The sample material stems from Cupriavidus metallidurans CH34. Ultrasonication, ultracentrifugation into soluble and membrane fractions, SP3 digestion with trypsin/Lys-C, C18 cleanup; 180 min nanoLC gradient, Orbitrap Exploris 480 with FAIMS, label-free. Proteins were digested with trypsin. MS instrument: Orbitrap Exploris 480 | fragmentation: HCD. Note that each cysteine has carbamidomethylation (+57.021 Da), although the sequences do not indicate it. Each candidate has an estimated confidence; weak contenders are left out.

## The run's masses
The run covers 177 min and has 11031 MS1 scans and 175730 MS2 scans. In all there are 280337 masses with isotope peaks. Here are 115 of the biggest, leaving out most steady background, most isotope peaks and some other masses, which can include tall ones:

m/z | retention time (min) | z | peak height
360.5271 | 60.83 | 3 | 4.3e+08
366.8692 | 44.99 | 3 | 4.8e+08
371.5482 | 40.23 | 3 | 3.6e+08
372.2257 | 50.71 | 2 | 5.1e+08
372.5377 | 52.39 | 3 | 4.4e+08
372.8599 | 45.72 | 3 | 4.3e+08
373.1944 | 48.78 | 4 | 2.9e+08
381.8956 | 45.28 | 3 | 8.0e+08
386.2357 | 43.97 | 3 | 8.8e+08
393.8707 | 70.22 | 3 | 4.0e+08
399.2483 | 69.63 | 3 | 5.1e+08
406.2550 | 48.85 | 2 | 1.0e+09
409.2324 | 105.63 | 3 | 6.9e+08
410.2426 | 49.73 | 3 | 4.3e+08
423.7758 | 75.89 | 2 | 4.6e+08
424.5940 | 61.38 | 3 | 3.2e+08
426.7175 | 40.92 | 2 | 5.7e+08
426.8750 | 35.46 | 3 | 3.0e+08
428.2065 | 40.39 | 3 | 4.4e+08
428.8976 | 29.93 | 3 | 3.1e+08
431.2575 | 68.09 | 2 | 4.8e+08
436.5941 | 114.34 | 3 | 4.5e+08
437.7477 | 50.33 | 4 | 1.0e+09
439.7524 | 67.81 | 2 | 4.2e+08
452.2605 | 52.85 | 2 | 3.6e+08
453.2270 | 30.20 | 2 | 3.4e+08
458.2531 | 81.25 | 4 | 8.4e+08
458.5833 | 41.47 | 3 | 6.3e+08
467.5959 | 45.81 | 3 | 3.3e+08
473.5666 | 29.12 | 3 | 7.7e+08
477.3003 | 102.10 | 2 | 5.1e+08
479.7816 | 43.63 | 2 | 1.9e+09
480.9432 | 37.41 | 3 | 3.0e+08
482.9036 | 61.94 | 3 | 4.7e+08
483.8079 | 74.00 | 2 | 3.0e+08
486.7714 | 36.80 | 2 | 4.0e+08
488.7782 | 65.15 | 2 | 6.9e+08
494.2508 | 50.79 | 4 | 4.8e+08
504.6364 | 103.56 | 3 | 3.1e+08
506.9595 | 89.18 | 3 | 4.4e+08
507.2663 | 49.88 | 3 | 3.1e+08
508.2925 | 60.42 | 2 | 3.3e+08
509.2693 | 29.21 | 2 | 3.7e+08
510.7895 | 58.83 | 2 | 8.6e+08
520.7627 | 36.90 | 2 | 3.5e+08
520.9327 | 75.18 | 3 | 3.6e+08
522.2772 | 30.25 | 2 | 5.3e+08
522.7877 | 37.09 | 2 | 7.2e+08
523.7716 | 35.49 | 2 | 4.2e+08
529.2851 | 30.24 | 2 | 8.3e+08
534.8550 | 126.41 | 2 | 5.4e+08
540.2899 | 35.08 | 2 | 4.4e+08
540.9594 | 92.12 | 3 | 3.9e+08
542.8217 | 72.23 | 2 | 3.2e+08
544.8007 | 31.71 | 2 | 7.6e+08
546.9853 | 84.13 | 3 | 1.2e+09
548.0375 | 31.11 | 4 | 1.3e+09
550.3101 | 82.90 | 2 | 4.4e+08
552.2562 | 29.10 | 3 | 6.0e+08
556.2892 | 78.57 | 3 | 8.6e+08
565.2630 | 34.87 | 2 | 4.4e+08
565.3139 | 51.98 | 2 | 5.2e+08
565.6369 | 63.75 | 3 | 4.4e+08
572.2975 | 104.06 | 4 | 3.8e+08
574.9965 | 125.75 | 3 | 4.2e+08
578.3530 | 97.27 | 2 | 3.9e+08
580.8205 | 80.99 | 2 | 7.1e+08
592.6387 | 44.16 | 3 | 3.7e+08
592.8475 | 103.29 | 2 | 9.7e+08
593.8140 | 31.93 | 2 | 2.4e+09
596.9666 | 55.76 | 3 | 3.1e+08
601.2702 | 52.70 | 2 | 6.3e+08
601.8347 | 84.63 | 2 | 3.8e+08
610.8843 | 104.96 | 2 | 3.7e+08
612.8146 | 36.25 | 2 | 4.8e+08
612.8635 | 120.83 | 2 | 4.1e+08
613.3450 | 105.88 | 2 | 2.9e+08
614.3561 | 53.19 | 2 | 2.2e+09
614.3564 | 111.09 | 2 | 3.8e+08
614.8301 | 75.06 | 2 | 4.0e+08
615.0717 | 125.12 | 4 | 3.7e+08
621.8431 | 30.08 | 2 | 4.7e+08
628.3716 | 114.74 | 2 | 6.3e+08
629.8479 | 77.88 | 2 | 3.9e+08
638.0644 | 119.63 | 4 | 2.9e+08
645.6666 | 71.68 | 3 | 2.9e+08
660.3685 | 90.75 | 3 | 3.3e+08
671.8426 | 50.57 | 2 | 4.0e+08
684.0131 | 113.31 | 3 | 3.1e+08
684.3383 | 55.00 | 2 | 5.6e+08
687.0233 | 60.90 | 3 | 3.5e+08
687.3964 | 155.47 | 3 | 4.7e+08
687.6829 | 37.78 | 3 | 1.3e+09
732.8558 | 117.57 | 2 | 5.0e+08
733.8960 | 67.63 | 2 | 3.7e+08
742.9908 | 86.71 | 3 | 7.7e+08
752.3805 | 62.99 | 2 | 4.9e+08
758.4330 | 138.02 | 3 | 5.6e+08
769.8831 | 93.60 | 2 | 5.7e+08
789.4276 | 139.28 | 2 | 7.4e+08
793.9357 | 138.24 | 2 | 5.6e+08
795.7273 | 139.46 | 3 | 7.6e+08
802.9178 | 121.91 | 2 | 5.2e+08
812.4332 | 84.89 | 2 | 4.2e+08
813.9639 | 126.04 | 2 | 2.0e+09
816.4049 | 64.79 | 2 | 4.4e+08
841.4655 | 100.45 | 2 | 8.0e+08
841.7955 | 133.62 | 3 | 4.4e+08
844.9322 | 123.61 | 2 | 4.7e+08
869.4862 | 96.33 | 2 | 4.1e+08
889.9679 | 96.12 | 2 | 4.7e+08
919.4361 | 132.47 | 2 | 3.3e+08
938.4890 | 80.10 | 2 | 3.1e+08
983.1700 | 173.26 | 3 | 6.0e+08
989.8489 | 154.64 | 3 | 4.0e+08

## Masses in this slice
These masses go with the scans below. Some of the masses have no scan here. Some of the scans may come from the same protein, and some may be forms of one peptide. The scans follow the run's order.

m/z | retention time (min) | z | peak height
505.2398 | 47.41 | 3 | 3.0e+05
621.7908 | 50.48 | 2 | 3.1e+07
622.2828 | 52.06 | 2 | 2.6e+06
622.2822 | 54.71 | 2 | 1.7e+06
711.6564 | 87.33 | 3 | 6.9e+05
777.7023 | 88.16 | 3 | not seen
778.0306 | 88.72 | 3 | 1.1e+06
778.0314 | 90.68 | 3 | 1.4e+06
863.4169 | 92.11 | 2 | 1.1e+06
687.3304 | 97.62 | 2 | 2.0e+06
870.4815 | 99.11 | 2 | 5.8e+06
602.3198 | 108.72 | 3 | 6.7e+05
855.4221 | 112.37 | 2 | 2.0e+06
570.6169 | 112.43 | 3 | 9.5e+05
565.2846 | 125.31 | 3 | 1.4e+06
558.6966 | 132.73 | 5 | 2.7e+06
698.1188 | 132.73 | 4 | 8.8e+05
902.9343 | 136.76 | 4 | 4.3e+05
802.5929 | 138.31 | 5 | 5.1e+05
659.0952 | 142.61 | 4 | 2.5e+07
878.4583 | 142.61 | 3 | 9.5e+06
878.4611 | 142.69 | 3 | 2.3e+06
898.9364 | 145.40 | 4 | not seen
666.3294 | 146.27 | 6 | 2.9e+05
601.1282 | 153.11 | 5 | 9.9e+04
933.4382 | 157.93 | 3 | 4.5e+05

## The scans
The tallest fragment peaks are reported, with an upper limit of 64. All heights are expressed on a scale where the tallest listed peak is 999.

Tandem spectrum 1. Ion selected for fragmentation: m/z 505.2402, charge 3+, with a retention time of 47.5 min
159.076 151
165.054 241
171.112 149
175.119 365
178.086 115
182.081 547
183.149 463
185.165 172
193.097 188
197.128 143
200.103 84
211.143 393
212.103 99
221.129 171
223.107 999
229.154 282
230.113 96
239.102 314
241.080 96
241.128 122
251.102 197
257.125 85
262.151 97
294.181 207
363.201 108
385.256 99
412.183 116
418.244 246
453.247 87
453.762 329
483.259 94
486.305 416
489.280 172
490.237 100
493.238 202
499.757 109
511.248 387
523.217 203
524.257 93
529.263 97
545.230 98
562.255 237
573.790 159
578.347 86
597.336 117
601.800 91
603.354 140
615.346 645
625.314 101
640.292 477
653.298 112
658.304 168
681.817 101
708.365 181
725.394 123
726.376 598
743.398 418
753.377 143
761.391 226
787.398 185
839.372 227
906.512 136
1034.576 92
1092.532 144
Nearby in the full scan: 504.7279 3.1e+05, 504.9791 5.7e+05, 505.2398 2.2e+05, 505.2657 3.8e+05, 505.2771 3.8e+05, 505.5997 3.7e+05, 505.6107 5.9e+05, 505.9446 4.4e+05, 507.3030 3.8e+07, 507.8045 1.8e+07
Assignment: DRFAYEGLNSADR - 0.75
From: NADH-quinone oxidoreductase (nuoG, Q1LPV7), if the peptide is right
What each peak is:
- 175.119: y1
- 562.255: y5
- 839.372: b7
- 658.304: y6-NH3
- 653.298: b5
- 490.237: b4
- 545.230: y5-NH3

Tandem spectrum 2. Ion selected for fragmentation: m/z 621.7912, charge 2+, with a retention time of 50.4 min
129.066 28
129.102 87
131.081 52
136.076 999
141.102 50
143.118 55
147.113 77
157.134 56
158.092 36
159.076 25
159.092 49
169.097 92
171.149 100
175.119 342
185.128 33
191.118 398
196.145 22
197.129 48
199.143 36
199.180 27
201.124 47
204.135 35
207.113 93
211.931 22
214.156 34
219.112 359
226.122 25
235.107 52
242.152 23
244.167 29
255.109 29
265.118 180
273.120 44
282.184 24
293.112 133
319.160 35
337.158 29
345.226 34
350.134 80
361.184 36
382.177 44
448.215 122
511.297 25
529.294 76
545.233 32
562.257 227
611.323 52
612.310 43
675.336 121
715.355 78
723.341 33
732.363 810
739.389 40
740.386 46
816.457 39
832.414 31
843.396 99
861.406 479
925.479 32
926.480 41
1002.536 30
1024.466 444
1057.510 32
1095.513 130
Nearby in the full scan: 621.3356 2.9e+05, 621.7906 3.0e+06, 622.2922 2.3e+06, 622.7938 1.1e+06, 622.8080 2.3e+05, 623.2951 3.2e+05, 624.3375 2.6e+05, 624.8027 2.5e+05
Assignment: FAYEGLNSADR - 0.99
From: NADH-quinone oxidoreductase (nuoG, Q1LPV7)
What each peak is:
- 136.076: imm(Y)
- 732.363: y7
- 861.406: y8
- 1024.466: y9
- 191.118: a2
- 219.112: b2
- 175.119: y1
- 562.257: y5
- 265.118: int. YE-CO
- 293.112: int. YE
- 1095.513: y10
- 448.215: y4
- 675.336: y6
- 843.396: y8-H2O
- 207.113: int. AY-CO
- 350.134: int. YEG
- 235.107: int. AY
- 131.081: int. SA-CO
- 273.120: y2-NH3
- 382.177: b3
- 158.092: y1-NH3
- 361.184: y3
- 545.233: y5-NH3
- 159.076: int. SA

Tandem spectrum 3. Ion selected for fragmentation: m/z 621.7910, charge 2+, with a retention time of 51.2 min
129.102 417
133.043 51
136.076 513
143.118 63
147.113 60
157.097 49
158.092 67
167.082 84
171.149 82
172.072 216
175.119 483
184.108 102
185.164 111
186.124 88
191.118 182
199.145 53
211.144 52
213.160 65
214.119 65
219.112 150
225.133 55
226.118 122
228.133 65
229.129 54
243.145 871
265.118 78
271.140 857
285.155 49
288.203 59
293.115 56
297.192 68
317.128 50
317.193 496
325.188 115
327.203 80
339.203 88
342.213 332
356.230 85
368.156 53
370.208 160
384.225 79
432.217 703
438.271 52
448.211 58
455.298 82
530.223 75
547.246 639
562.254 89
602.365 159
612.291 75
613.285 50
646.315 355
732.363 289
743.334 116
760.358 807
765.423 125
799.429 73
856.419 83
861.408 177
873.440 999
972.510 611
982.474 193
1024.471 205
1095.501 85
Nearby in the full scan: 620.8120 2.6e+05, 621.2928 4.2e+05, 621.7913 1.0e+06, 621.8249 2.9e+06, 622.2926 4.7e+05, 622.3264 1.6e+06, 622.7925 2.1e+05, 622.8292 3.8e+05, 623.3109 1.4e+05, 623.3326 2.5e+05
Same precursor as scan 2. Recurring here: scan 2's b2, y1, y4, y5, y7, y8, y9 and y10.
Assignment: FAYEGLNSADR - 0.99
From: NADH-quinone oxidoreductase (nuoG, Q1LPV7)
What each peak is:
- 136.076: imm(Y)
- 175.119: y1
- 732.363: y7
- 1024.471: y9
- 191.118: a2
- 861.408: y8
- 219.112: b2
- 562.254: y5
- 1095.501: y10
- 158.092: y1-NH3
- 448.211: y4
- 613.285: parent-NH3^2
Likely interfering peptide: GGGVVLNVNDAAR/2 at m/z 621.33, with b3 172.072, b4 271.140, y3 317.193, b5 370.208, y4 432.217

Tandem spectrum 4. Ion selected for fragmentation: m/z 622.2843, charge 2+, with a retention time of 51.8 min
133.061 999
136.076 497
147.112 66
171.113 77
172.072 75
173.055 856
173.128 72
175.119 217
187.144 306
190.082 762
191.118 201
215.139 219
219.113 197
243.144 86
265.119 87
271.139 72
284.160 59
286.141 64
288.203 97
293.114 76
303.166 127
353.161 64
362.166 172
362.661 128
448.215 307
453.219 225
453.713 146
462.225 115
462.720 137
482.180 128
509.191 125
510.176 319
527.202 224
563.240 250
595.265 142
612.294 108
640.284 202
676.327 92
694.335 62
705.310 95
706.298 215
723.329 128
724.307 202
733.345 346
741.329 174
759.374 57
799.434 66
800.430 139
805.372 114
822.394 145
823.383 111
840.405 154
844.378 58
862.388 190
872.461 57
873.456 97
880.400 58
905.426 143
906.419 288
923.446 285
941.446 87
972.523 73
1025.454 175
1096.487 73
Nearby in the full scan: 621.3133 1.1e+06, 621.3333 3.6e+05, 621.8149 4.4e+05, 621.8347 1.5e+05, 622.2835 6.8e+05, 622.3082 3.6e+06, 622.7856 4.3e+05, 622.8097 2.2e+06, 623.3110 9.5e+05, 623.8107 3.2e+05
Relative to scan 2, this peptide measures about 0.99 Da heavier. Recurring here: that scan's b2, y1 and y4. Shifted by that mass: that scan's y5 to 563.240, y6 to 676.327, y7 to 733.345, y8 to 862.388, y9 to 1025.454.
Assignment: FAYEGLN[+0.9840]SADR - 0.98
From: NADH-quinone oxidoreductase (nuoG, Q1LPV7)
What each peak is:
- 136.076: imm(Y)
- 733.345: y7
- 448.215: y4
- 563.240: y5
- 175.119: y1
- 191.118: a2
- 219.113: b2
- 862.388: y8
- 1025.454: y9
- 676.327: y6
- 1096.487: y10
- 286.141: int. GLN[+0.9840]
- 844.378: y8-H2O

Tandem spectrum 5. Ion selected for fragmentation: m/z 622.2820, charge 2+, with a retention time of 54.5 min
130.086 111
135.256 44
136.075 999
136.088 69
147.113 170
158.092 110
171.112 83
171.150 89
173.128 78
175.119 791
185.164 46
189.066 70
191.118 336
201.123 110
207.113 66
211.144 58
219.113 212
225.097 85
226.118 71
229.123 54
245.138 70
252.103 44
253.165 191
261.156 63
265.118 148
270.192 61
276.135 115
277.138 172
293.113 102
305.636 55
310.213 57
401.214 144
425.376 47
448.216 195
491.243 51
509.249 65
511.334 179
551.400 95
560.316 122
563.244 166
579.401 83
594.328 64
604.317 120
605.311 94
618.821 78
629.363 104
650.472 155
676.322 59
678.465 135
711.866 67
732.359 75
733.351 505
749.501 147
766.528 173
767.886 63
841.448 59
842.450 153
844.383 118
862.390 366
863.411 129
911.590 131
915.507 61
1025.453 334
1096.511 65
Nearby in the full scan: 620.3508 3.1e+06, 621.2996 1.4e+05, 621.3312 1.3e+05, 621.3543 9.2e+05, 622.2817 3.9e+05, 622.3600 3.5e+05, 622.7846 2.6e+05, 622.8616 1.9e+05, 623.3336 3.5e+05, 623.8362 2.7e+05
Same precursor as scan 4, but 3 min later. Shared peaks include that scan's y1, y4, y5, y6, y7, y8, y9 and y10.
Assignment: FAYEGLN[+0.9840]SADR - 0.99
From: NADH-quinone oxidoreductase (nuoG, Q1LPV7)
What each peak is:
- 136.075: imm(Y)
- 175.119: y1
- 733.351: y7
- 862.390: y8
- 191.118: a2
- 1025.453: y9
- 219.113: b2
- 448.216: y4
- 563.244: y5
- 265.118: int. YE-CO
- 844.383: y8-H2O
- 158.092: y1-NH3
- 293.113: int. YE
- 171.112: int. GL
- 1096.511: y10
- 676.322: y6

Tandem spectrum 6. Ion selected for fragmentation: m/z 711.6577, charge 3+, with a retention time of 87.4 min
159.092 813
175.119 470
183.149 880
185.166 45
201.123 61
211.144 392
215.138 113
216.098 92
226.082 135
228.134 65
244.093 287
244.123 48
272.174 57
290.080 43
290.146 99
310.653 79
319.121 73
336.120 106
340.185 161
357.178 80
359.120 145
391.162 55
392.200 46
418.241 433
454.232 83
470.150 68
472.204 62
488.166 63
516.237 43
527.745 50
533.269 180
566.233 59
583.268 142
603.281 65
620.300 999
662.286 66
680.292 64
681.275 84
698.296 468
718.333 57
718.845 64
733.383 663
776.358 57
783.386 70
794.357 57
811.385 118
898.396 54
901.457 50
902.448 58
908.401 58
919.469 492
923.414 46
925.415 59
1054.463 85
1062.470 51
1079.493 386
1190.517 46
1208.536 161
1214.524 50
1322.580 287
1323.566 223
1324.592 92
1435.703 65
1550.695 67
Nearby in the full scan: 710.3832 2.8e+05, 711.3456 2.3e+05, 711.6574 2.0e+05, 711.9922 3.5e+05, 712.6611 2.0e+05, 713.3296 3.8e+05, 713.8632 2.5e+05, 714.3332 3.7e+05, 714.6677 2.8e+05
Assignment: PLENEDINECWISDKDR - 0.99
From: NADH-quinone oxidoreductase (nuoG, Q1LPV7)
What each peak is:
- 620.300: y5
- 183.149: a2
- 159.092: imm(W)
- 733.383: y6
- 919.469: y7
- 175.119: y1
- 698.296: b6
- 418.241: y3
- 211.144: b2
- 1079.493: y8
- 244.093: int. EN
- 1322.580: y10
- 533.269: y4
- 1208.536: y9
- 340.185: b3
- 359.120: int. NED
- 583.268: b5
- 226.082: int. EN-H2O
- 811.385: b7
- 290.146: y2
- 216.098: int. EN-CO
- 1054.463: b9
- 681.275: b6-NH3
- 454.232: b4
- 357.178: int. LEN
- 310.653: y5^2
- 783.386: a7
- 1550.695: y12
- 603.281: y5-NH3
- 228.134: int. IN
- 680.292: b6-H2O
- 488.166: int. ENED
- 472.204: int. NEDI
- 201.123: int. IS
- 925.415: b8
- 902.448: y7-NH3
- 908.401: b8-NH3
- 718.333: y11^2
- 794.357: b7-NH3
- 1062.470: y8-NH3
- 901.457: y7-H2O
- 1190.517: y9-H2O
- 290.080: int. EC
- 516.237: y4-NH3

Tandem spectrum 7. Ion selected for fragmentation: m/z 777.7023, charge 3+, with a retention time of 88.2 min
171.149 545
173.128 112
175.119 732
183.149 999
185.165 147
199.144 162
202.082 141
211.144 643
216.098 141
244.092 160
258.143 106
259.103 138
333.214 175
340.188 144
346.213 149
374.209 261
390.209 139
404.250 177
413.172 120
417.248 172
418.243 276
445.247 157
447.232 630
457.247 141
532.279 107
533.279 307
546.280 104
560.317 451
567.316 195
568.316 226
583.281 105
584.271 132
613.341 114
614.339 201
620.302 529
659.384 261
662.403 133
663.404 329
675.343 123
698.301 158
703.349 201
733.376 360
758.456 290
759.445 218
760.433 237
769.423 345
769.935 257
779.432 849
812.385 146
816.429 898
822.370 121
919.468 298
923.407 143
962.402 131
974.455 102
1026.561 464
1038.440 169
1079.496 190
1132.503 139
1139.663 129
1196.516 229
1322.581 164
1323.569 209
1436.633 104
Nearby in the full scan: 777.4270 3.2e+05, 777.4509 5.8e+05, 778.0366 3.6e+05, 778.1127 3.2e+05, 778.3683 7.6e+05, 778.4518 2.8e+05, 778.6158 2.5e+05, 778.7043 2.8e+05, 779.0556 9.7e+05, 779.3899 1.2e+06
Compared with scan 6, the neutral mass is about 198.13 Da heavier. The peaks in common include scan 6's y1, y3, y5, y6, y7, y8 and y10.
Assignment: VVPLENEDINECWISDKDR - 0.90
From: NADH-quinone oxidoreductase (nuoG, Q1LPV7)
What each peak is:
- 175.119: y1
- 171.149: a2
- 620.302: y5
- 733.376: y6
- 919.468: y7
- 418.243: y3
- 1079.496: y8
- 1322.581: y10
- 199.144: b2

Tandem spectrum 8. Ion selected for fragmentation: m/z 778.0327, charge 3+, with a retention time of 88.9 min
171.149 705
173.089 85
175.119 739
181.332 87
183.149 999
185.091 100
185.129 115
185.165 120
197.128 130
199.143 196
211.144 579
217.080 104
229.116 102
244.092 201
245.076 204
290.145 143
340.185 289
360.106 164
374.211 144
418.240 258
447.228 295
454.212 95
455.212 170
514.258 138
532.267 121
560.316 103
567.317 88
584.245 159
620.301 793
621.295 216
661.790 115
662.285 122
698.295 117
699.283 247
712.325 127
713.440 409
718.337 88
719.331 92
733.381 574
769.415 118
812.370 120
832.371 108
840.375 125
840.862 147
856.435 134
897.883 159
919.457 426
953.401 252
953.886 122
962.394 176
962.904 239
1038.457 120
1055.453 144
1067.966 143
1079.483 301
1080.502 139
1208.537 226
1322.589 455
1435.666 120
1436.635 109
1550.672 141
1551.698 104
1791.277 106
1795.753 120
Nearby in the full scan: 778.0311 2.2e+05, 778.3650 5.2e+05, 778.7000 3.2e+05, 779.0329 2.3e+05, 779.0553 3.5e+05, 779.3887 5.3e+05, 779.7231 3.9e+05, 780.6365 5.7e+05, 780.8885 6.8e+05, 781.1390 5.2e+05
Compared with scan 7, this peptide measures about 0.99 Da heavier. Shared peaks include scan 7's b2, y1, y3, y5, y6, y7, y8 and y10.
Assignment: VVPLEN[+0.9840]EDINECWISDKDR - 0.90
From: NADH-quinone oxidoreductase (nuoG, Q1LPV7)
What each peak is:
- 183.149: int. PL-CO
- 620.301: y5
- 175.119: y1
- 171.149: a2
- 211.144: int. PL
- 733.381: y6
- 1322.589: y10
- 919.457: y7
- 1079.483: y8
- 340.185: int. PLE
- 418.240: y3
- 953.401: y15-H2O^2
- 699.283: int. PLEN[+0.9840]ED
- 1208.537: y9
- 245.076: int. EN[+0.9840]
- 244.092: int. NE
- 199.143: b2
- 962.394: y15^2
- 455.212: int. PLEN[+0.9840]
- 897.883: y14^2
- 290.145: y2
- 1550.672: y12
- 197.128: int. VP
- 840.375: y13^2
- 953.886: y15-NH3^2
- 1435.666: y11
- 661.790: y10^2
- 217.080: int. EN[+0.9840]-CO
- 229.116: int. DI
- 718.337: y11^2

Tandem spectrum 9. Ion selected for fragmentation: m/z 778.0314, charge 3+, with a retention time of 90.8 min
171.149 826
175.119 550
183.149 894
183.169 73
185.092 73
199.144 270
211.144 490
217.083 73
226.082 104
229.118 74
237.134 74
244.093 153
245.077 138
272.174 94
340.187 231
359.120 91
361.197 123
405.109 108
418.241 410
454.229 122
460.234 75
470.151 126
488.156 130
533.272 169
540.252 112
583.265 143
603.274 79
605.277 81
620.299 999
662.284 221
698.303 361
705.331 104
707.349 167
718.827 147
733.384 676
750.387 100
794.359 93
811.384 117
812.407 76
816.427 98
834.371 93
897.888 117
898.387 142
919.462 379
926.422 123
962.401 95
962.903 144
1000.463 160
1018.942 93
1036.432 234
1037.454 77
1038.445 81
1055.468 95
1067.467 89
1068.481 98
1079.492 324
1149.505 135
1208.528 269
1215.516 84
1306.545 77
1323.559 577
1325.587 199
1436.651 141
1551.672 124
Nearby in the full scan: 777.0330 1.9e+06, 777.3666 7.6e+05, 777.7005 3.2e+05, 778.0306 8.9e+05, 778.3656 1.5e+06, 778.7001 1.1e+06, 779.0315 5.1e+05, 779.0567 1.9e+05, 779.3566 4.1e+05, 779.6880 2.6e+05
The same precursor as scan 8, but 2 min later. A modification may sit on another residue here, which would move the fragments between the two sites. The peaks in common include that scan's y3, y5, y6, y7, y8, y9, y14^2 and y15^2.
Assignment: VVPLENEDIN[+0.9840]ECWISDKDR - 0.99
From: NADH-quinone oxidoreductase (nuoG, Q1LPV7)
What each peak is:
- 620.299: y5
- 183.149: int. PL-CO
- 171.149: a2
- 733.384: y6
- 1323.559: y10
- 175.119: y1
- 211.144: int. PL
- 418.241: y3
- 919.462: y7
- 698.303: int. PLENED
- 1079.492: y8
- 199.144: b2
- 1208.528: y9
- 340.187: int. PLE
- 662.284: y10^2
- 533.272: y4
- 244.093: int. EN
- 718.827: y11^2
- 962.903: y15^2 iso1
- 898.387: y14^2 iso1
- 1436.651: y11
- 245.077: int. ED
- 1551.672: y12
- 454.229: int. PLEN
- 897.888: y14^2
- 540.252: y8^2
- 405.109: int. N[+0.9840]EC
- 226.082: int. EN-H2O
- 962.401: y15^2
- 1018.942: y16^2
- 359.120: int. NED
- 1067.467: y17^2
- 603.274: y5-NH3
- 1306.545: y10-NH3
- 460.234: y7^2
- 229.118: int. DI
- 217.083: int. ED-CO

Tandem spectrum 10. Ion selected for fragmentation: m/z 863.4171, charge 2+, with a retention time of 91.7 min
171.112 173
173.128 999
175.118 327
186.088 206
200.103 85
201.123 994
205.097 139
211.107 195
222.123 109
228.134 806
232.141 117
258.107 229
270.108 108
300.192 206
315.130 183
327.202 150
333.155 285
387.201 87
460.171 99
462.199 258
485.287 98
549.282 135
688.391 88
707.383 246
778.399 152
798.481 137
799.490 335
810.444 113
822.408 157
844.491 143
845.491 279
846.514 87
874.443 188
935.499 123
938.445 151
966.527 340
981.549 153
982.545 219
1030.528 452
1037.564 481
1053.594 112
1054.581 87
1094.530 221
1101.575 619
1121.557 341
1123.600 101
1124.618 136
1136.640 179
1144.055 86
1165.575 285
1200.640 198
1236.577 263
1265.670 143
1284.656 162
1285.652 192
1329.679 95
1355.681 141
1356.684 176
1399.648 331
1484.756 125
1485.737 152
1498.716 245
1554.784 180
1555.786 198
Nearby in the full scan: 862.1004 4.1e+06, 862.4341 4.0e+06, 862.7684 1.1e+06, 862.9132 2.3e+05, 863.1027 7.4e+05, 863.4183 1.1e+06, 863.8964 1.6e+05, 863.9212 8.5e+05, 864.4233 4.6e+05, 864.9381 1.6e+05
Assignment: FGQEVAGVM[+15.9949]ELGM[+15.9949]LGR - 0.90
From: NADH-quinone oxidoreductase (nuoG, Q1LPV7)
What each peak is:
- 1101.575: y11-CH4SO
- 1030.528: y10-CH4SO
- 175.118: y1
- 333.155: b3
- 1165.575: y11
- 462.199: b4
- 1094.530: y10
- 1200.640: y12-CH4SO
- 874.443: y8-CH4SO
- 938.445: y8
- 205.097: b2
- 549.282: y5
- 232.141: y2
- 485.287: y5-CH4SO
- 1329.679: y13-CH4SO

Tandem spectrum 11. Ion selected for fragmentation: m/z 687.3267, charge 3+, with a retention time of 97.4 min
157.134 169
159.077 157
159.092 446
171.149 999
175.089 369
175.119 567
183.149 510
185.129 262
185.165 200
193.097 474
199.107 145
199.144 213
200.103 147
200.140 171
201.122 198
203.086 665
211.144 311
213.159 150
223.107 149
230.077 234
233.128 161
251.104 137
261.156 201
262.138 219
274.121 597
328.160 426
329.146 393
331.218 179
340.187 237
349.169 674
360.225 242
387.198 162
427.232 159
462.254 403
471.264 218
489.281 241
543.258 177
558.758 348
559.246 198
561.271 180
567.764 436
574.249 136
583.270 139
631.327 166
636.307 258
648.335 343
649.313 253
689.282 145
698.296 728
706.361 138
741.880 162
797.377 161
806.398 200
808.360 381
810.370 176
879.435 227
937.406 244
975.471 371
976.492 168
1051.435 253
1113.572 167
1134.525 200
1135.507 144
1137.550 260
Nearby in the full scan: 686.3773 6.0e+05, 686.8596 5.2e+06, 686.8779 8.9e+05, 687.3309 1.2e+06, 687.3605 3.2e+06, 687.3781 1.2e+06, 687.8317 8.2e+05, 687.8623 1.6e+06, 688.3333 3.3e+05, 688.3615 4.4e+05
Compared with scan 7, the neutral mass is about 271.13 Da lighter. Recurring here: that scan's b2. Shifted by that mass: that scan's y5 to 349.169 (y3 here), y6 to 462.254 (y4 here), y7 to 648.335 (y5 here), y8 to 808.360 (y6 here), y10 to 1051.435 (y8 here).
Assignment: VVPLENEDINECWISDK - 0.99
From: NADH-quinone oxidoreductase (nuoG, Q1LPV7)
What each peak is:
- 171.149: a2
- 698.296: int. PLENED
- 349.169: y3
- 159.092: imm(W)
- 462.254: y4
- 808.360: y6
- 175.089: y3^2
- 648.335: y5
- 1051.435: y8
- 937.406: y7
- 340.187: int. PLE
- 262.138: y2
- 199.144: b2
- 583.270: int. PLENE
- 574.249: y9-NH3^2

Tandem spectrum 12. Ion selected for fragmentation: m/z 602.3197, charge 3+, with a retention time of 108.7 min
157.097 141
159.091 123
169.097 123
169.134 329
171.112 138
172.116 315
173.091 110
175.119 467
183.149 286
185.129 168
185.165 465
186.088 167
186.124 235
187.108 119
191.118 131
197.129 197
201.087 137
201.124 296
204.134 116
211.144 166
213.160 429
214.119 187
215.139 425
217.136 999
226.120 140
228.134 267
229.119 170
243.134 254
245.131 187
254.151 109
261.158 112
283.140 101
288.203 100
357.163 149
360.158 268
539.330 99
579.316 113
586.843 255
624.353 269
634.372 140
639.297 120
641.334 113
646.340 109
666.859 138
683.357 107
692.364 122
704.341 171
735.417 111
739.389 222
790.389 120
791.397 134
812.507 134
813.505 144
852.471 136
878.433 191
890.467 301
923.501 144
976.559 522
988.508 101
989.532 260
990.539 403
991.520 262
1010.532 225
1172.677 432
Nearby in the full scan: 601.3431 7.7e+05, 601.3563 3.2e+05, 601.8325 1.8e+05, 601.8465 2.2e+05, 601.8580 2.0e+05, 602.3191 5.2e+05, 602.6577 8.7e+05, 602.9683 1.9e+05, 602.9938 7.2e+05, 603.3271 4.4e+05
Assignment: MIDLCPVGALTSKPFR - 0.99
From: NADH-quinone oxidoreductase (nuoG, Q1LPV7)
What each peak is:
- 217.136: a2
- 976.559: y9
- 175.119: y1
- 1172.677: y11
- 360.158: b3
- 228.134: int. VGA
- 586.843: y11^2
- 245.131: b2
- 634.372: y5
- 666.859: y12^2
- 735.417: y6
- 254.151: int. PVG

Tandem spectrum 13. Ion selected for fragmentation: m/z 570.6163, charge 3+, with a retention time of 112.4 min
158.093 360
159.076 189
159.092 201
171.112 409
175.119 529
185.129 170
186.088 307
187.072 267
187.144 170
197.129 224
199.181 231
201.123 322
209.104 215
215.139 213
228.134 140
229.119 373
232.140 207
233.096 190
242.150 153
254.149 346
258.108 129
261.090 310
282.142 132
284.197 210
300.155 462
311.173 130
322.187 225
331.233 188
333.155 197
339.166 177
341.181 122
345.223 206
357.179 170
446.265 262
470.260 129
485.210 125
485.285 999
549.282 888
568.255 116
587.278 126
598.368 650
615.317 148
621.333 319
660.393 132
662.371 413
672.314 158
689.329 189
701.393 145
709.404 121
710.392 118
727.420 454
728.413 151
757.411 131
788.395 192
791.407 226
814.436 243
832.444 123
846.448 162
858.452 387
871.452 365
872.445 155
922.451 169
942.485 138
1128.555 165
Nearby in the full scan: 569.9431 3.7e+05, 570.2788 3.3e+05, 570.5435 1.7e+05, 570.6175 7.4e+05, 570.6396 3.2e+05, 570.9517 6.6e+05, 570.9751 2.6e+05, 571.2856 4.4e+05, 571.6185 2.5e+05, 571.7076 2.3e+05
Against scan 10, the neutral mass is about 15.99 Da lighter. Recurring here: that scan's b3, y1, y2 and y5. Shifted by that mass: that scan's y8 to 922.451.
Assignment: FGQEVAGVMELGM[+15.9949]LGR - 0.99
From: NADH-quinone oxidoreductase (nuoG, Q1LPV7)
What each peak is:
- 485.285: y5-CH4SO
- 549.282: y5
- 598.368: y6-CH4SO
- 175.119: y1
- 300.155: int. EVA
- 662.371: y6
- 858.452: y8-CH4SO
- 158.093: y1-NH3
- 791.407: y7
- 232.140: y2
- 345.223: y3
- 333.155: b3
- 788.395: b8
- 689.329: b7
- 339.166: int. QEV-H2O
- 357.179: int. QEV
- 922.451: y8
- 228.134: int. VAG

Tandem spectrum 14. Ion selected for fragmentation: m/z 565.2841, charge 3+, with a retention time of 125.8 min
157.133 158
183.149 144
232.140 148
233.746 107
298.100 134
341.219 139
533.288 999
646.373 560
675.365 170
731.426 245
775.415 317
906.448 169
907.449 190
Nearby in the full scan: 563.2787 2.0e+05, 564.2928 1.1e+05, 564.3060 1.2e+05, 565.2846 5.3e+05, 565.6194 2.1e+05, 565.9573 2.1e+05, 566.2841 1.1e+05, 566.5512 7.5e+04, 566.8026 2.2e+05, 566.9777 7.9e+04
Compared with scan 13, this peptide measures about 16.00 Da lighter. Recurring here: that scan's y2. Shifted by that mass: scan 13's y5 to 533.288, y6 to 646.373, y7 to 775.415, y8 to 906.448.
Assignment: FGQEVAGVMELGMLGR - 0.90
From: NADH-quinone oxidoreductase (nuoG, Q1LPV7)
What each peak is:
- 533.288: y5
- 646.373: y6
- 775.415: y7
- 907.449: y8 iso1
- 906.448: y8
- 232.140: y2

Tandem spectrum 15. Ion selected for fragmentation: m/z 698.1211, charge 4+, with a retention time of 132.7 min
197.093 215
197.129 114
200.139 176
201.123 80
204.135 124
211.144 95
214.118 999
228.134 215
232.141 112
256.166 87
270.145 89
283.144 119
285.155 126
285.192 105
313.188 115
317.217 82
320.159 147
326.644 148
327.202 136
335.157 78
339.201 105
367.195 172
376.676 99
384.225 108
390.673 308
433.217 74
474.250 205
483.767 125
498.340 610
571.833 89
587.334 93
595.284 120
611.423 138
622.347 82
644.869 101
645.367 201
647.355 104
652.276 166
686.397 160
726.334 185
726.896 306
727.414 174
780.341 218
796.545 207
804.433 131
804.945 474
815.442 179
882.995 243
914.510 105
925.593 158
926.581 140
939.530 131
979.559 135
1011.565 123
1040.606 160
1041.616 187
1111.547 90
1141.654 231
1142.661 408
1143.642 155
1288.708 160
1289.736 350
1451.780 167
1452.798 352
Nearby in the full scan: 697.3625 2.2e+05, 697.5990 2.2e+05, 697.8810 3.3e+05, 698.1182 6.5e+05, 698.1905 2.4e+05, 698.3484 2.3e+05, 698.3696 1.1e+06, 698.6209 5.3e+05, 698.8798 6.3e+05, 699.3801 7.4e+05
Assignment: RDHGADQIAALASPHSTLEELFLLGK - 0.60
From: NADH-quinone oxidoreductase (nuoG, Q1LPV7), if the peptide is right
What each peak is:
- 390.673: b7^2
- 780.341: b7
- 652.276: b6
- 326.644: b6^2
- 204.135: y2
- 317.217: y3
Likely interfering peptide: VNLGVGVYFTDEGKIPLLR/3 at m/z 697.39, with b2 214.118, b3 327.202, b4 384.225, y4 498.340, y5 611.423, y7 796.545, y9 1040.606, y10 1141.654

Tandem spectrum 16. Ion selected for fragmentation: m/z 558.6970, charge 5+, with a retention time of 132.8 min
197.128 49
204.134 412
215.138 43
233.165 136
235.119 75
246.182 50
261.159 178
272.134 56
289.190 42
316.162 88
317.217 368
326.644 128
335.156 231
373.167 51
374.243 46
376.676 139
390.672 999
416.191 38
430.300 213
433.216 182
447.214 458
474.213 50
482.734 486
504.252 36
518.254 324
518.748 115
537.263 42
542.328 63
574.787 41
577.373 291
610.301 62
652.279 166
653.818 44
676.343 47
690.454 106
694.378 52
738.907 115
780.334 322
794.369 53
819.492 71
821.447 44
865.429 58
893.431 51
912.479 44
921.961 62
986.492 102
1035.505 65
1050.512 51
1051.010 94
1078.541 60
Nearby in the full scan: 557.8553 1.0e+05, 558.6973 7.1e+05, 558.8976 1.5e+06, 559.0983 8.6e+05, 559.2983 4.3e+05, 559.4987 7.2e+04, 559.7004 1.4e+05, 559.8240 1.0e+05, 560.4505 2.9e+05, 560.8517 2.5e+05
Assignment: RDHGADQIAALASPHSTLEELFLLGK - 0.99
From: NADH-quinone oxidoreductase (nuoG, Q1LPV7)
What each peak is:
- 390.672: b7^2
- 482.734: b9^2
- 447.214: b8^2
- 204.134: y2
- 317.217: y3
- 518.254: b10^2
- 780.334: b7
- 577.373: y5
- 430.300: y4
- 261.159: int. LF
- 652.279: b6
- 233.165: int. LF-CO
- 326.644: b6^2
- 690.454: y6
- 1051.010: b20^2 iso1
- 235.119: int. PH
- 819.492: y7
- 1035.505: b10
- 610.301: b12^2
- 865.429: a8
- 272.134: b2
- 893.431: b8
- 1050.512: b20^2
- 474.213: b9-NH3^2
- 197.128: int. TL-H2O
- 374.243: int. LFL
- 821.447: y15^2
- 653.818: b13^2
- 215.138: int. TL
- 537.263: b5
- 289.190: y5^2
- 574.787: b11^2

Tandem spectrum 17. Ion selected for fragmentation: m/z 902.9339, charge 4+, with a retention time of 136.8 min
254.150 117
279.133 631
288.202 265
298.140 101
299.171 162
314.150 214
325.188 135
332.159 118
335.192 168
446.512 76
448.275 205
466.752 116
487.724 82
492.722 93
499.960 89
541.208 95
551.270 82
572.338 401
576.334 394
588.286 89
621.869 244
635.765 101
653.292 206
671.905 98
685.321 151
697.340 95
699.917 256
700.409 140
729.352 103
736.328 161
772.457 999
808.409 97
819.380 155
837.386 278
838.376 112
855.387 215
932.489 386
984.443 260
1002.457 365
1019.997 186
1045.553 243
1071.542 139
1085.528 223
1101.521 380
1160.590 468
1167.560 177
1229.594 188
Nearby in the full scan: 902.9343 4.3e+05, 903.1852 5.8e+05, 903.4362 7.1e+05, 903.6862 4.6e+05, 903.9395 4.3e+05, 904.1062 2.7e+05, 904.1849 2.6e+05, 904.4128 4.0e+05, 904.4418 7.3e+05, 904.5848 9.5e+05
Assignment: GEHSEITTFVGQTVDSELSGNM[+15.9949]IDLCPVGALTSK - 0.90
From: NADH-quinone oxidoreductase (nuoG, Q1LPV7)
What each peak is:
- 772.457: y8
- 1160.590: y11
- 576.334: y6
- 932.489: y9
- 1101.521: b10
- 1002.457: b9
- 837.386: b8-H2O
- 984.443: b9-H2O
- 1045.553: y10
- 855.387: b8
- 653.292: b6
- 448.275: y4
- 335.192: y3
- 736.328: b7-H2O
- 685.321: b13-H2O^2
- 325.188: int. PVGA
- 254.150: int. PVG
- 466.752: y9^2
- 492.722: b9-H2O^2
- 551.270: b10^2

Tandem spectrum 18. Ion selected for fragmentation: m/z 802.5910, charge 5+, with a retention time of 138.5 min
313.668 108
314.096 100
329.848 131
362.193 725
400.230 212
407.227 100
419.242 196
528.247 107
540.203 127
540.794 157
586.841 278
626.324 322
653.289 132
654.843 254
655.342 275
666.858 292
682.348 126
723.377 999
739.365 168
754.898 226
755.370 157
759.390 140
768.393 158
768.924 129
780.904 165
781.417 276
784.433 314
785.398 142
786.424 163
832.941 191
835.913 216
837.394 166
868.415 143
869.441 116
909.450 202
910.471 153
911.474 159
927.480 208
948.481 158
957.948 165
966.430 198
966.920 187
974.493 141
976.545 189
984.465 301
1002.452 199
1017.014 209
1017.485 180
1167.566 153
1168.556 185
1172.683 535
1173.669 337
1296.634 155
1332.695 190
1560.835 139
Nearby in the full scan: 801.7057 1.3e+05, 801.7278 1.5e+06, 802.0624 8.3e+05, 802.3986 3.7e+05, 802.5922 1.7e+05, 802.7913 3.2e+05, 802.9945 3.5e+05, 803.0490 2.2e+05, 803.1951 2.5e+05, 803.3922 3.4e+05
Relative to scan 17, the neutral mass is about 400.21 Da heavier. The peaks in common include that scan's b6 and b9. Shifted by that mass, divided by the ion's charge: that scan's y6 to 976.545 (y9 here), y8 to 1172.683 (y11 here), y9 to 1332.695 (y12 here), y9^2 to 666.858 (y12^2 here), y11 to 1560.835 (y14 here).
Assignment: GEHSEITTFVGQTVDSELSGNM[+15.9949]IDLCPVGALTSKPFR - 0.60
From: NADH-quinone oxidoreductase (nuoG, Q1LPV7), if the peptide is right
What each peak is:
- 1172.683: y11
- 666.858: y12^2
- 586.841: y11^2
- 1002.452: b9
- 419.242: y3
- 1332.695: y12
- 976.545: y9
- 780.904: y14^2
- 1560.835: y14
- 653.289: b6
- 540.203: b5

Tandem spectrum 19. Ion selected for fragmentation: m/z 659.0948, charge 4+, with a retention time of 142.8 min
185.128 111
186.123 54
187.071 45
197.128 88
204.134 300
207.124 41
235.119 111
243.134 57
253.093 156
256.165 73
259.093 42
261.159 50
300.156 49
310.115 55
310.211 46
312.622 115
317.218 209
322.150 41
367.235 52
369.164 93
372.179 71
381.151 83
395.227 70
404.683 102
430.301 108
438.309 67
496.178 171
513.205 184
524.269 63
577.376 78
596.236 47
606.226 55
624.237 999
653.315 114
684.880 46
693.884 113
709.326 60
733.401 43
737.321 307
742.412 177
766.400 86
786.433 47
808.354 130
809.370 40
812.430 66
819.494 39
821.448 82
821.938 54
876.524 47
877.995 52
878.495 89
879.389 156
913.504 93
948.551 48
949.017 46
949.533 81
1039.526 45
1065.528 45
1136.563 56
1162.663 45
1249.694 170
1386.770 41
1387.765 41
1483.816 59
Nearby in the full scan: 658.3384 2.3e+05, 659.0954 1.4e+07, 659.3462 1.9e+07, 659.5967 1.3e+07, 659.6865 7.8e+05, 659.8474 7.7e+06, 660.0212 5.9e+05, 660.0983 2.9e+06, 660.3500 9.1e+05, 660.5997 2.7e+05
Against scan 16, this peptide measures about 156.10 Da lighter. Shared peaks include that scan's y2, y3, y4, y5, y7 and y15^2. Moved by the same mass, divided by the ion's charge: scan 16's b6 to 496.178 (b5 here), b7 to 624.237 (b6 here), b7^2 to 312.622 (b6^2 here), b8 to 737.321 (b7 here), b8^2 to 369.164 (b7^2 here).
Assignment: DHGADQIAALASPHSTLEELFLLGK - 0.99
From: NADH-quinone oxidoreductase (nuoG, Q1LPV7)
What each peak is:
- 624.237: b6
- 737.321: b7
- 204.134: y2
- 317.218: y3
- 742.412: y13^2
- 496.178: b5
- 1249.694: y11
- 879.389: b9
- 253.093: b2
- 808.354: b8
- 312.622: b6^2
- 693.884: y12^2
- 235.119: int. PH
- 185.128: int. IA
- 430.301: y4
- 404.683: b8^2
- 369.164: b7^2
- 913.504: y17^2
- 878.495: y16^2 iso1
- 381.151: b4
- 821.448: y15^2
- 577.376: y5
- 256.165: int. IAA
- 372.179: int. LEE
- 709.326: a7
- 1483.816: y13
- 243.134: int. LE
- 310.115: b3
- 606.226: b6-H2O
- 186.123: y2-H2O
- 877.995: y16^2
- 261.159: int. LF
- 949.017: y18^2
- 684.880: y12-H2O^2
- 187.071: int. AD
- 1162.663: y10
- 733.401: y13-H2O^2
- 259.093: int. EE
- 322.150: int. SPH
- 1387.765: y12 iso1
- 207.124: int. PH-CO
- 1386.770: y12
- 819.494: y7

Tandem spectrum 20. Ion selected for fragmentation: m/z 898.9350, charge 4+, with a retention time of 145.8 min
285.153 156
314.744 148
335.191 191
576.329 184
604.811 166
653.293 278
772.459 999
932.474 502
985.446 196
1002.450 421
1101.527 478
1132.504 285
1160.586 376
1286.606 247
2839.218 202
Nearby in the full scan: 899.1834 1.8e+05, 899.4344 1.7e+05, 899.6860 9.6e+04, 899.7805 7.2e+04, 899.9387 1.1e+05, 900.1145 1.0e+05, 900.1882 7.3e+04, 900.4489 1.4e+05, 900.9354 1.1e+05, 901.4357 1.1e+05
Compared with scan 17, the neutral mass is about 16.00 Da lighter. The peaks in common include scan 17's b6, b9, b10, y3, y6, y8, y9 and y11.
Assignment: GEHSEITTFVGQTVDSELSGNMIDLCPVGALTSK - 0.90
From: NADH-quinone oxidoreductase (nuoG, Q1LPV7)
What each peak is:
- 772.459: y8
- 932.474: y9
- 1101.527: b10
- 1002.450: b9
- 1160.586: y11
- 653.293: b6
- 1286.606: b12
- 335.191: y3
- 576.329: y6
- 285.153: int. VGQ

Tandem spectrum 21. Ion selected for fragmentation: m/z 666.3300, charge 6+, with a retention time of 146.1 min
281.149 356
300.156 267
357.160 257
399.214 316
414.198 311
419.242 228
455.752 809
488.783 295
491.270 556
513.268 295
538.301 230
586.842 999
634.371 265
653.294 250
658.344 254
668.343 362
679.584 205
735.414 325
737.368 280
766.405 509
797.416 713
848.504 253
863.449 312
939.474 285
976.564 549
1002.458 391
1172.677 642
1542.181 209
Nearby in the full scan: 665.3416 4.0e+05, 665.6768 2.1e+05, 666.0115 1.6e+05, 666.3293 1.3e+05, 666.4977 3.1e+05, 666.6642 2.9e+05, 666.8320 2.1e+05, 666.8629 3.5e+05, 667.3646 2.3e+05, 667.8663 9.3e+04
Compared with scan 20, this peptide measures about 400.23 Da heavier. The peaks in common include scan 20's b6 and b9. Shifted by that mass: that scan's y3 to 735.414 (y6 here), y6 to 976.564 (y9 here), y8 to 1172.677 (y11 here).
Assignment: GEHSEITTFVGQTVDSELSGNMIDLCPVGALTSKPFR - 0.60
From: NADH-quinone oxidoreductase (nuoG, Q1LPV7), if the peptide is right
What each peak is:
- 586.842: y11^2
- 1172.677: y11
- 976.564: y9
- 1002.458: b9
- 735.414: y6
- 488.783: y9^2
- 634.371: y5
- 357.160: int. CPV
- 658.344: y12-NH3^2
- 848.504: y7
- 653.294: b6
- 419.242: y3

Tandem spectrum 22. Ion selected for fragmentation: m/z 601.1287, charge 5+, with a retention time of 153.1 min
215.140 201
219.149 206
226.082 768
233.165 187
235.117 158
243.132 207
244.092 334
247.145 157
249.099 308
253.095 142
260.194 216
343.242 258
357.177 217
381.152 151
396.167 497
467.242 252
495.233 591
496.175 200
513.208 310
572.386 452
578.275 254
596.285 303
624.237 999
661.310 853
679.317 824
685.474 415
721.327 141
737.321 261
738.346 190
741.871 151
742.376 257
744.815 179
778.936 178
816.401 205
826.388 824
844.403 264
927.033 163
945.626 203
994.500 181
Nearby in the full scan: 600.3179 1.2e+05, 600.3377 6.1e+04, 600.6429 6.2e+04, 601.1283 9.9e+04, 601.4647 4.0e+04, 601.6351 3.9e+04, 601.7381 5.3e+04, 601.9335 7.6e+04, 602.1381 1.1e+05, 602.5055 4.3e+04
Relative to scan 19, the neutral mass is about 368.26 Da heavier. Shared peaks include scan 19's b2, b4, b5, b6 and b7. Shifted by that mass: that scan's y2 to 572.386 (y5 here), y3 to 685.474 (y6 here), y5 to 945.626 (y8 here).
Assignment: DHGADQIAALASPHSTLEELFLLGKLVR - 0.90
From: NADH-quinone oxidoreductase (nuoG, Q1LPV7)
What each peak is:
- 624.237: b6
- 396.167: b8-NH3^2
- 572.386: y5
- 685.474: y6
- 244.092: int. GAD
- 737.321: b7
- 343.242: y6^2
- 357.177: int. DQI
- 945.626: y8
- 496.175: b5
- 381.152: b4
- 253.095: b2

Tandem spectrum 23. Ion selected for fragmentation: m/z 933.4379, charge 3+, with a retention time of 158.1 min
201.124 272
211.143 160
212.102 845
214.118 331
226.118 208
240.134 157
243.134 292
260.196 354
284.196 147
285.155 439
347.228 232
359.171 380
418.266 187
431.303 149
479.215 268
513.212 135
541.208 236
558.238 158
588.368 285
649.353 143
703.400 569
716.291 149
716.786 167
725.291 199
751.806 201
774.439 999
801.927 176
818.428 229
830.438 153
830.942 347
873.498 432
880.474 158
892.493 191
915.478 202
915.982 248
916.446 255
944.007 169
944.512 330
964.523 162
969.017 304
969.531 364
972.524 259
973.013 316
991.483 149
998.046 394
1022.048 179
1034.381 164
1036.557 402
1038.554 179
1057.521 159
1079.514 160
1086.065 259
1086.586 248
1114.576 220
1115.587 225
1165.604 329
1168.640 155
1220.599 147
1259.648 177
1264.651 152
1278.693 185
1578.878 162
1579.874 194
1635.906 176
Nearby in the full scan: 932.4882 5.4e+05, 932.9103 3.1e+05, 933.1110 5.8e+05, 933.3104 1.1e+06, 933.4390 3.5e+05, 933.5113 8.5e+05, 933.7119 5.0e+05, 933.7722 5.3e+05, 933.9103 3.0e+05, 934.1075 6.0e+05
Assignment: QGGEWMETDWQTALEYVAN[+0.9840]GLASIK - 0.99
From: NADH-quinone oxidoreductase (nuoG, Q1LPV7)
What each peak is:
- 774.439: y8
- 703.400: y7
- 873.498: y9
- 1036.557: y10
- 260.196: y2
- 1165.604: y11
- 588.368: y6
- 201.124: y4-NH3^2
- 541.208: b5-NH3
- 347.228: y3
- 418.266: y4
- 1278.693: y12
- 1034.381: b9
- 558.238: b5

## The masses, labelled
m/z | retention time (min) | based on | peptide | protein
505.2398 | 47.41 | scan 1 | DRFAYEGLNSADR (uncertain) | nuoG, if the peptide is right
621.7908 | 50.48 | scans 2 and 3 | FAYEGLNSADR | nuoG
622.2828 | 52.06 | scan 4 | FAYEGLN[+0.9840]SADR | nuoG
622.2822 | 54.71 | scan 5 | FAYEGLN[+0.9840]SADR | nuoG
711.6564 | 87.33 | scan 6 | PLENEDINECWISDKDR | nuoG
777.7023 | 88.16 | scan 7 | VVPLENEDINECWISDKDR | nuoG
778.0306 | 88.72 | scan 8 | VVPLEN[+0.9840]EDINECWISDKDR | nuoG
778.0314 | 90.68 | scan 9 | VVPLENEDIN[+0.9840]ECWISDKDR | nuoG
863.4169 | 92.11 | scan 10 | FGQEVAGVM[+15.9949]ELGM[+15.9949]LGR | nuoG
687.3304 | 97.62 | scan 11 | VVPLENEDINECWISDK | nuoG
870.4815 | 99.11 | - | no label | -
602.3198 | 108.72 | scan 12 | MIDLCPVGALTSKPFR | nuoG
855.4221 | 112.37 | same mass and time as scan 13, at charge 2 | FGQEVAGVMELGM[+15.9949]LGR | nuoG
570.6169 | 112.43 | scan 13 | FGQEVAGVMELGM[+15.9949]LGR | nuoG
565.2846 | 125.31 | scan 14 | FGQEVAGVMELGMLGR | nuoG
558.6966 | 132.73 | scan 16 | RDHGADQIAALASPHSTLEELFLLGK | nuoG
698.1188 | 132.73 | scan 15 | RDHGADQIAALASPHSTLEELFLLGK (uncertain) | nuoG, if the peptide is right
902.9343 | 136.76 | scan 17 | GEHSEITTFVGQTVDSELSGNM[+15.9949]IDLCPVGALTSK | nuoG
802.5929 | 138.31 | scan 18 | GEHSEITTFVGQTVDSELSGNM[+15.9949]IDLCPVGALTSKPFR (uncertain) | nuoG, if the peptide is right
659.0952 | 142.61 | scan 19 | DHGADQIAALASPHSTLEELFLLGK | nuoG
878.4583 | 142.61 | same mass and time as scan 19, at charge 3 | DHGADQIAALASPHSTLEELFLLGK | nuoG
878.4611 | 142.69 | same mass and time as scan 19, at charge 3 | DHGADQIAALASPHSTLEELFLLGK | nuoG
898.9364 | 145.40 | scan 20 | GEHSEITTFVGQTVDSELSGNMIDLCPVGALTSK | nuoG
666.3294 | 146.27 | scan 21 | GEHSEITTFVGQTVDSELSGNMIDLCPVGALTSKPFR (uncertain) | nuoG, if the peptide is right
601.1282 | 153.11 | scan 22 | DHGADQIAALASPHSTLEELFLLGKLVR | nuoG
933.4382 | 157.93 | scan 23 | QGGEWMETDWQTALEYVAN[+0.9840]GLASIK | nuoG

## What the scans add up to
- Scans 2, 3, 4, 5, 6, 7, 8, 9, 10, 11, 12, 13, 14, 16, 17, 19, 20, 22 and 23: 11 peptides of NADH-quinone oxidoreductase (nuoG, Q1LPV7). These scans cover residues 156-208, 244-273 and 281-334 of its 790 residues. Scans 1, 15, 18 and 21 may belong here too.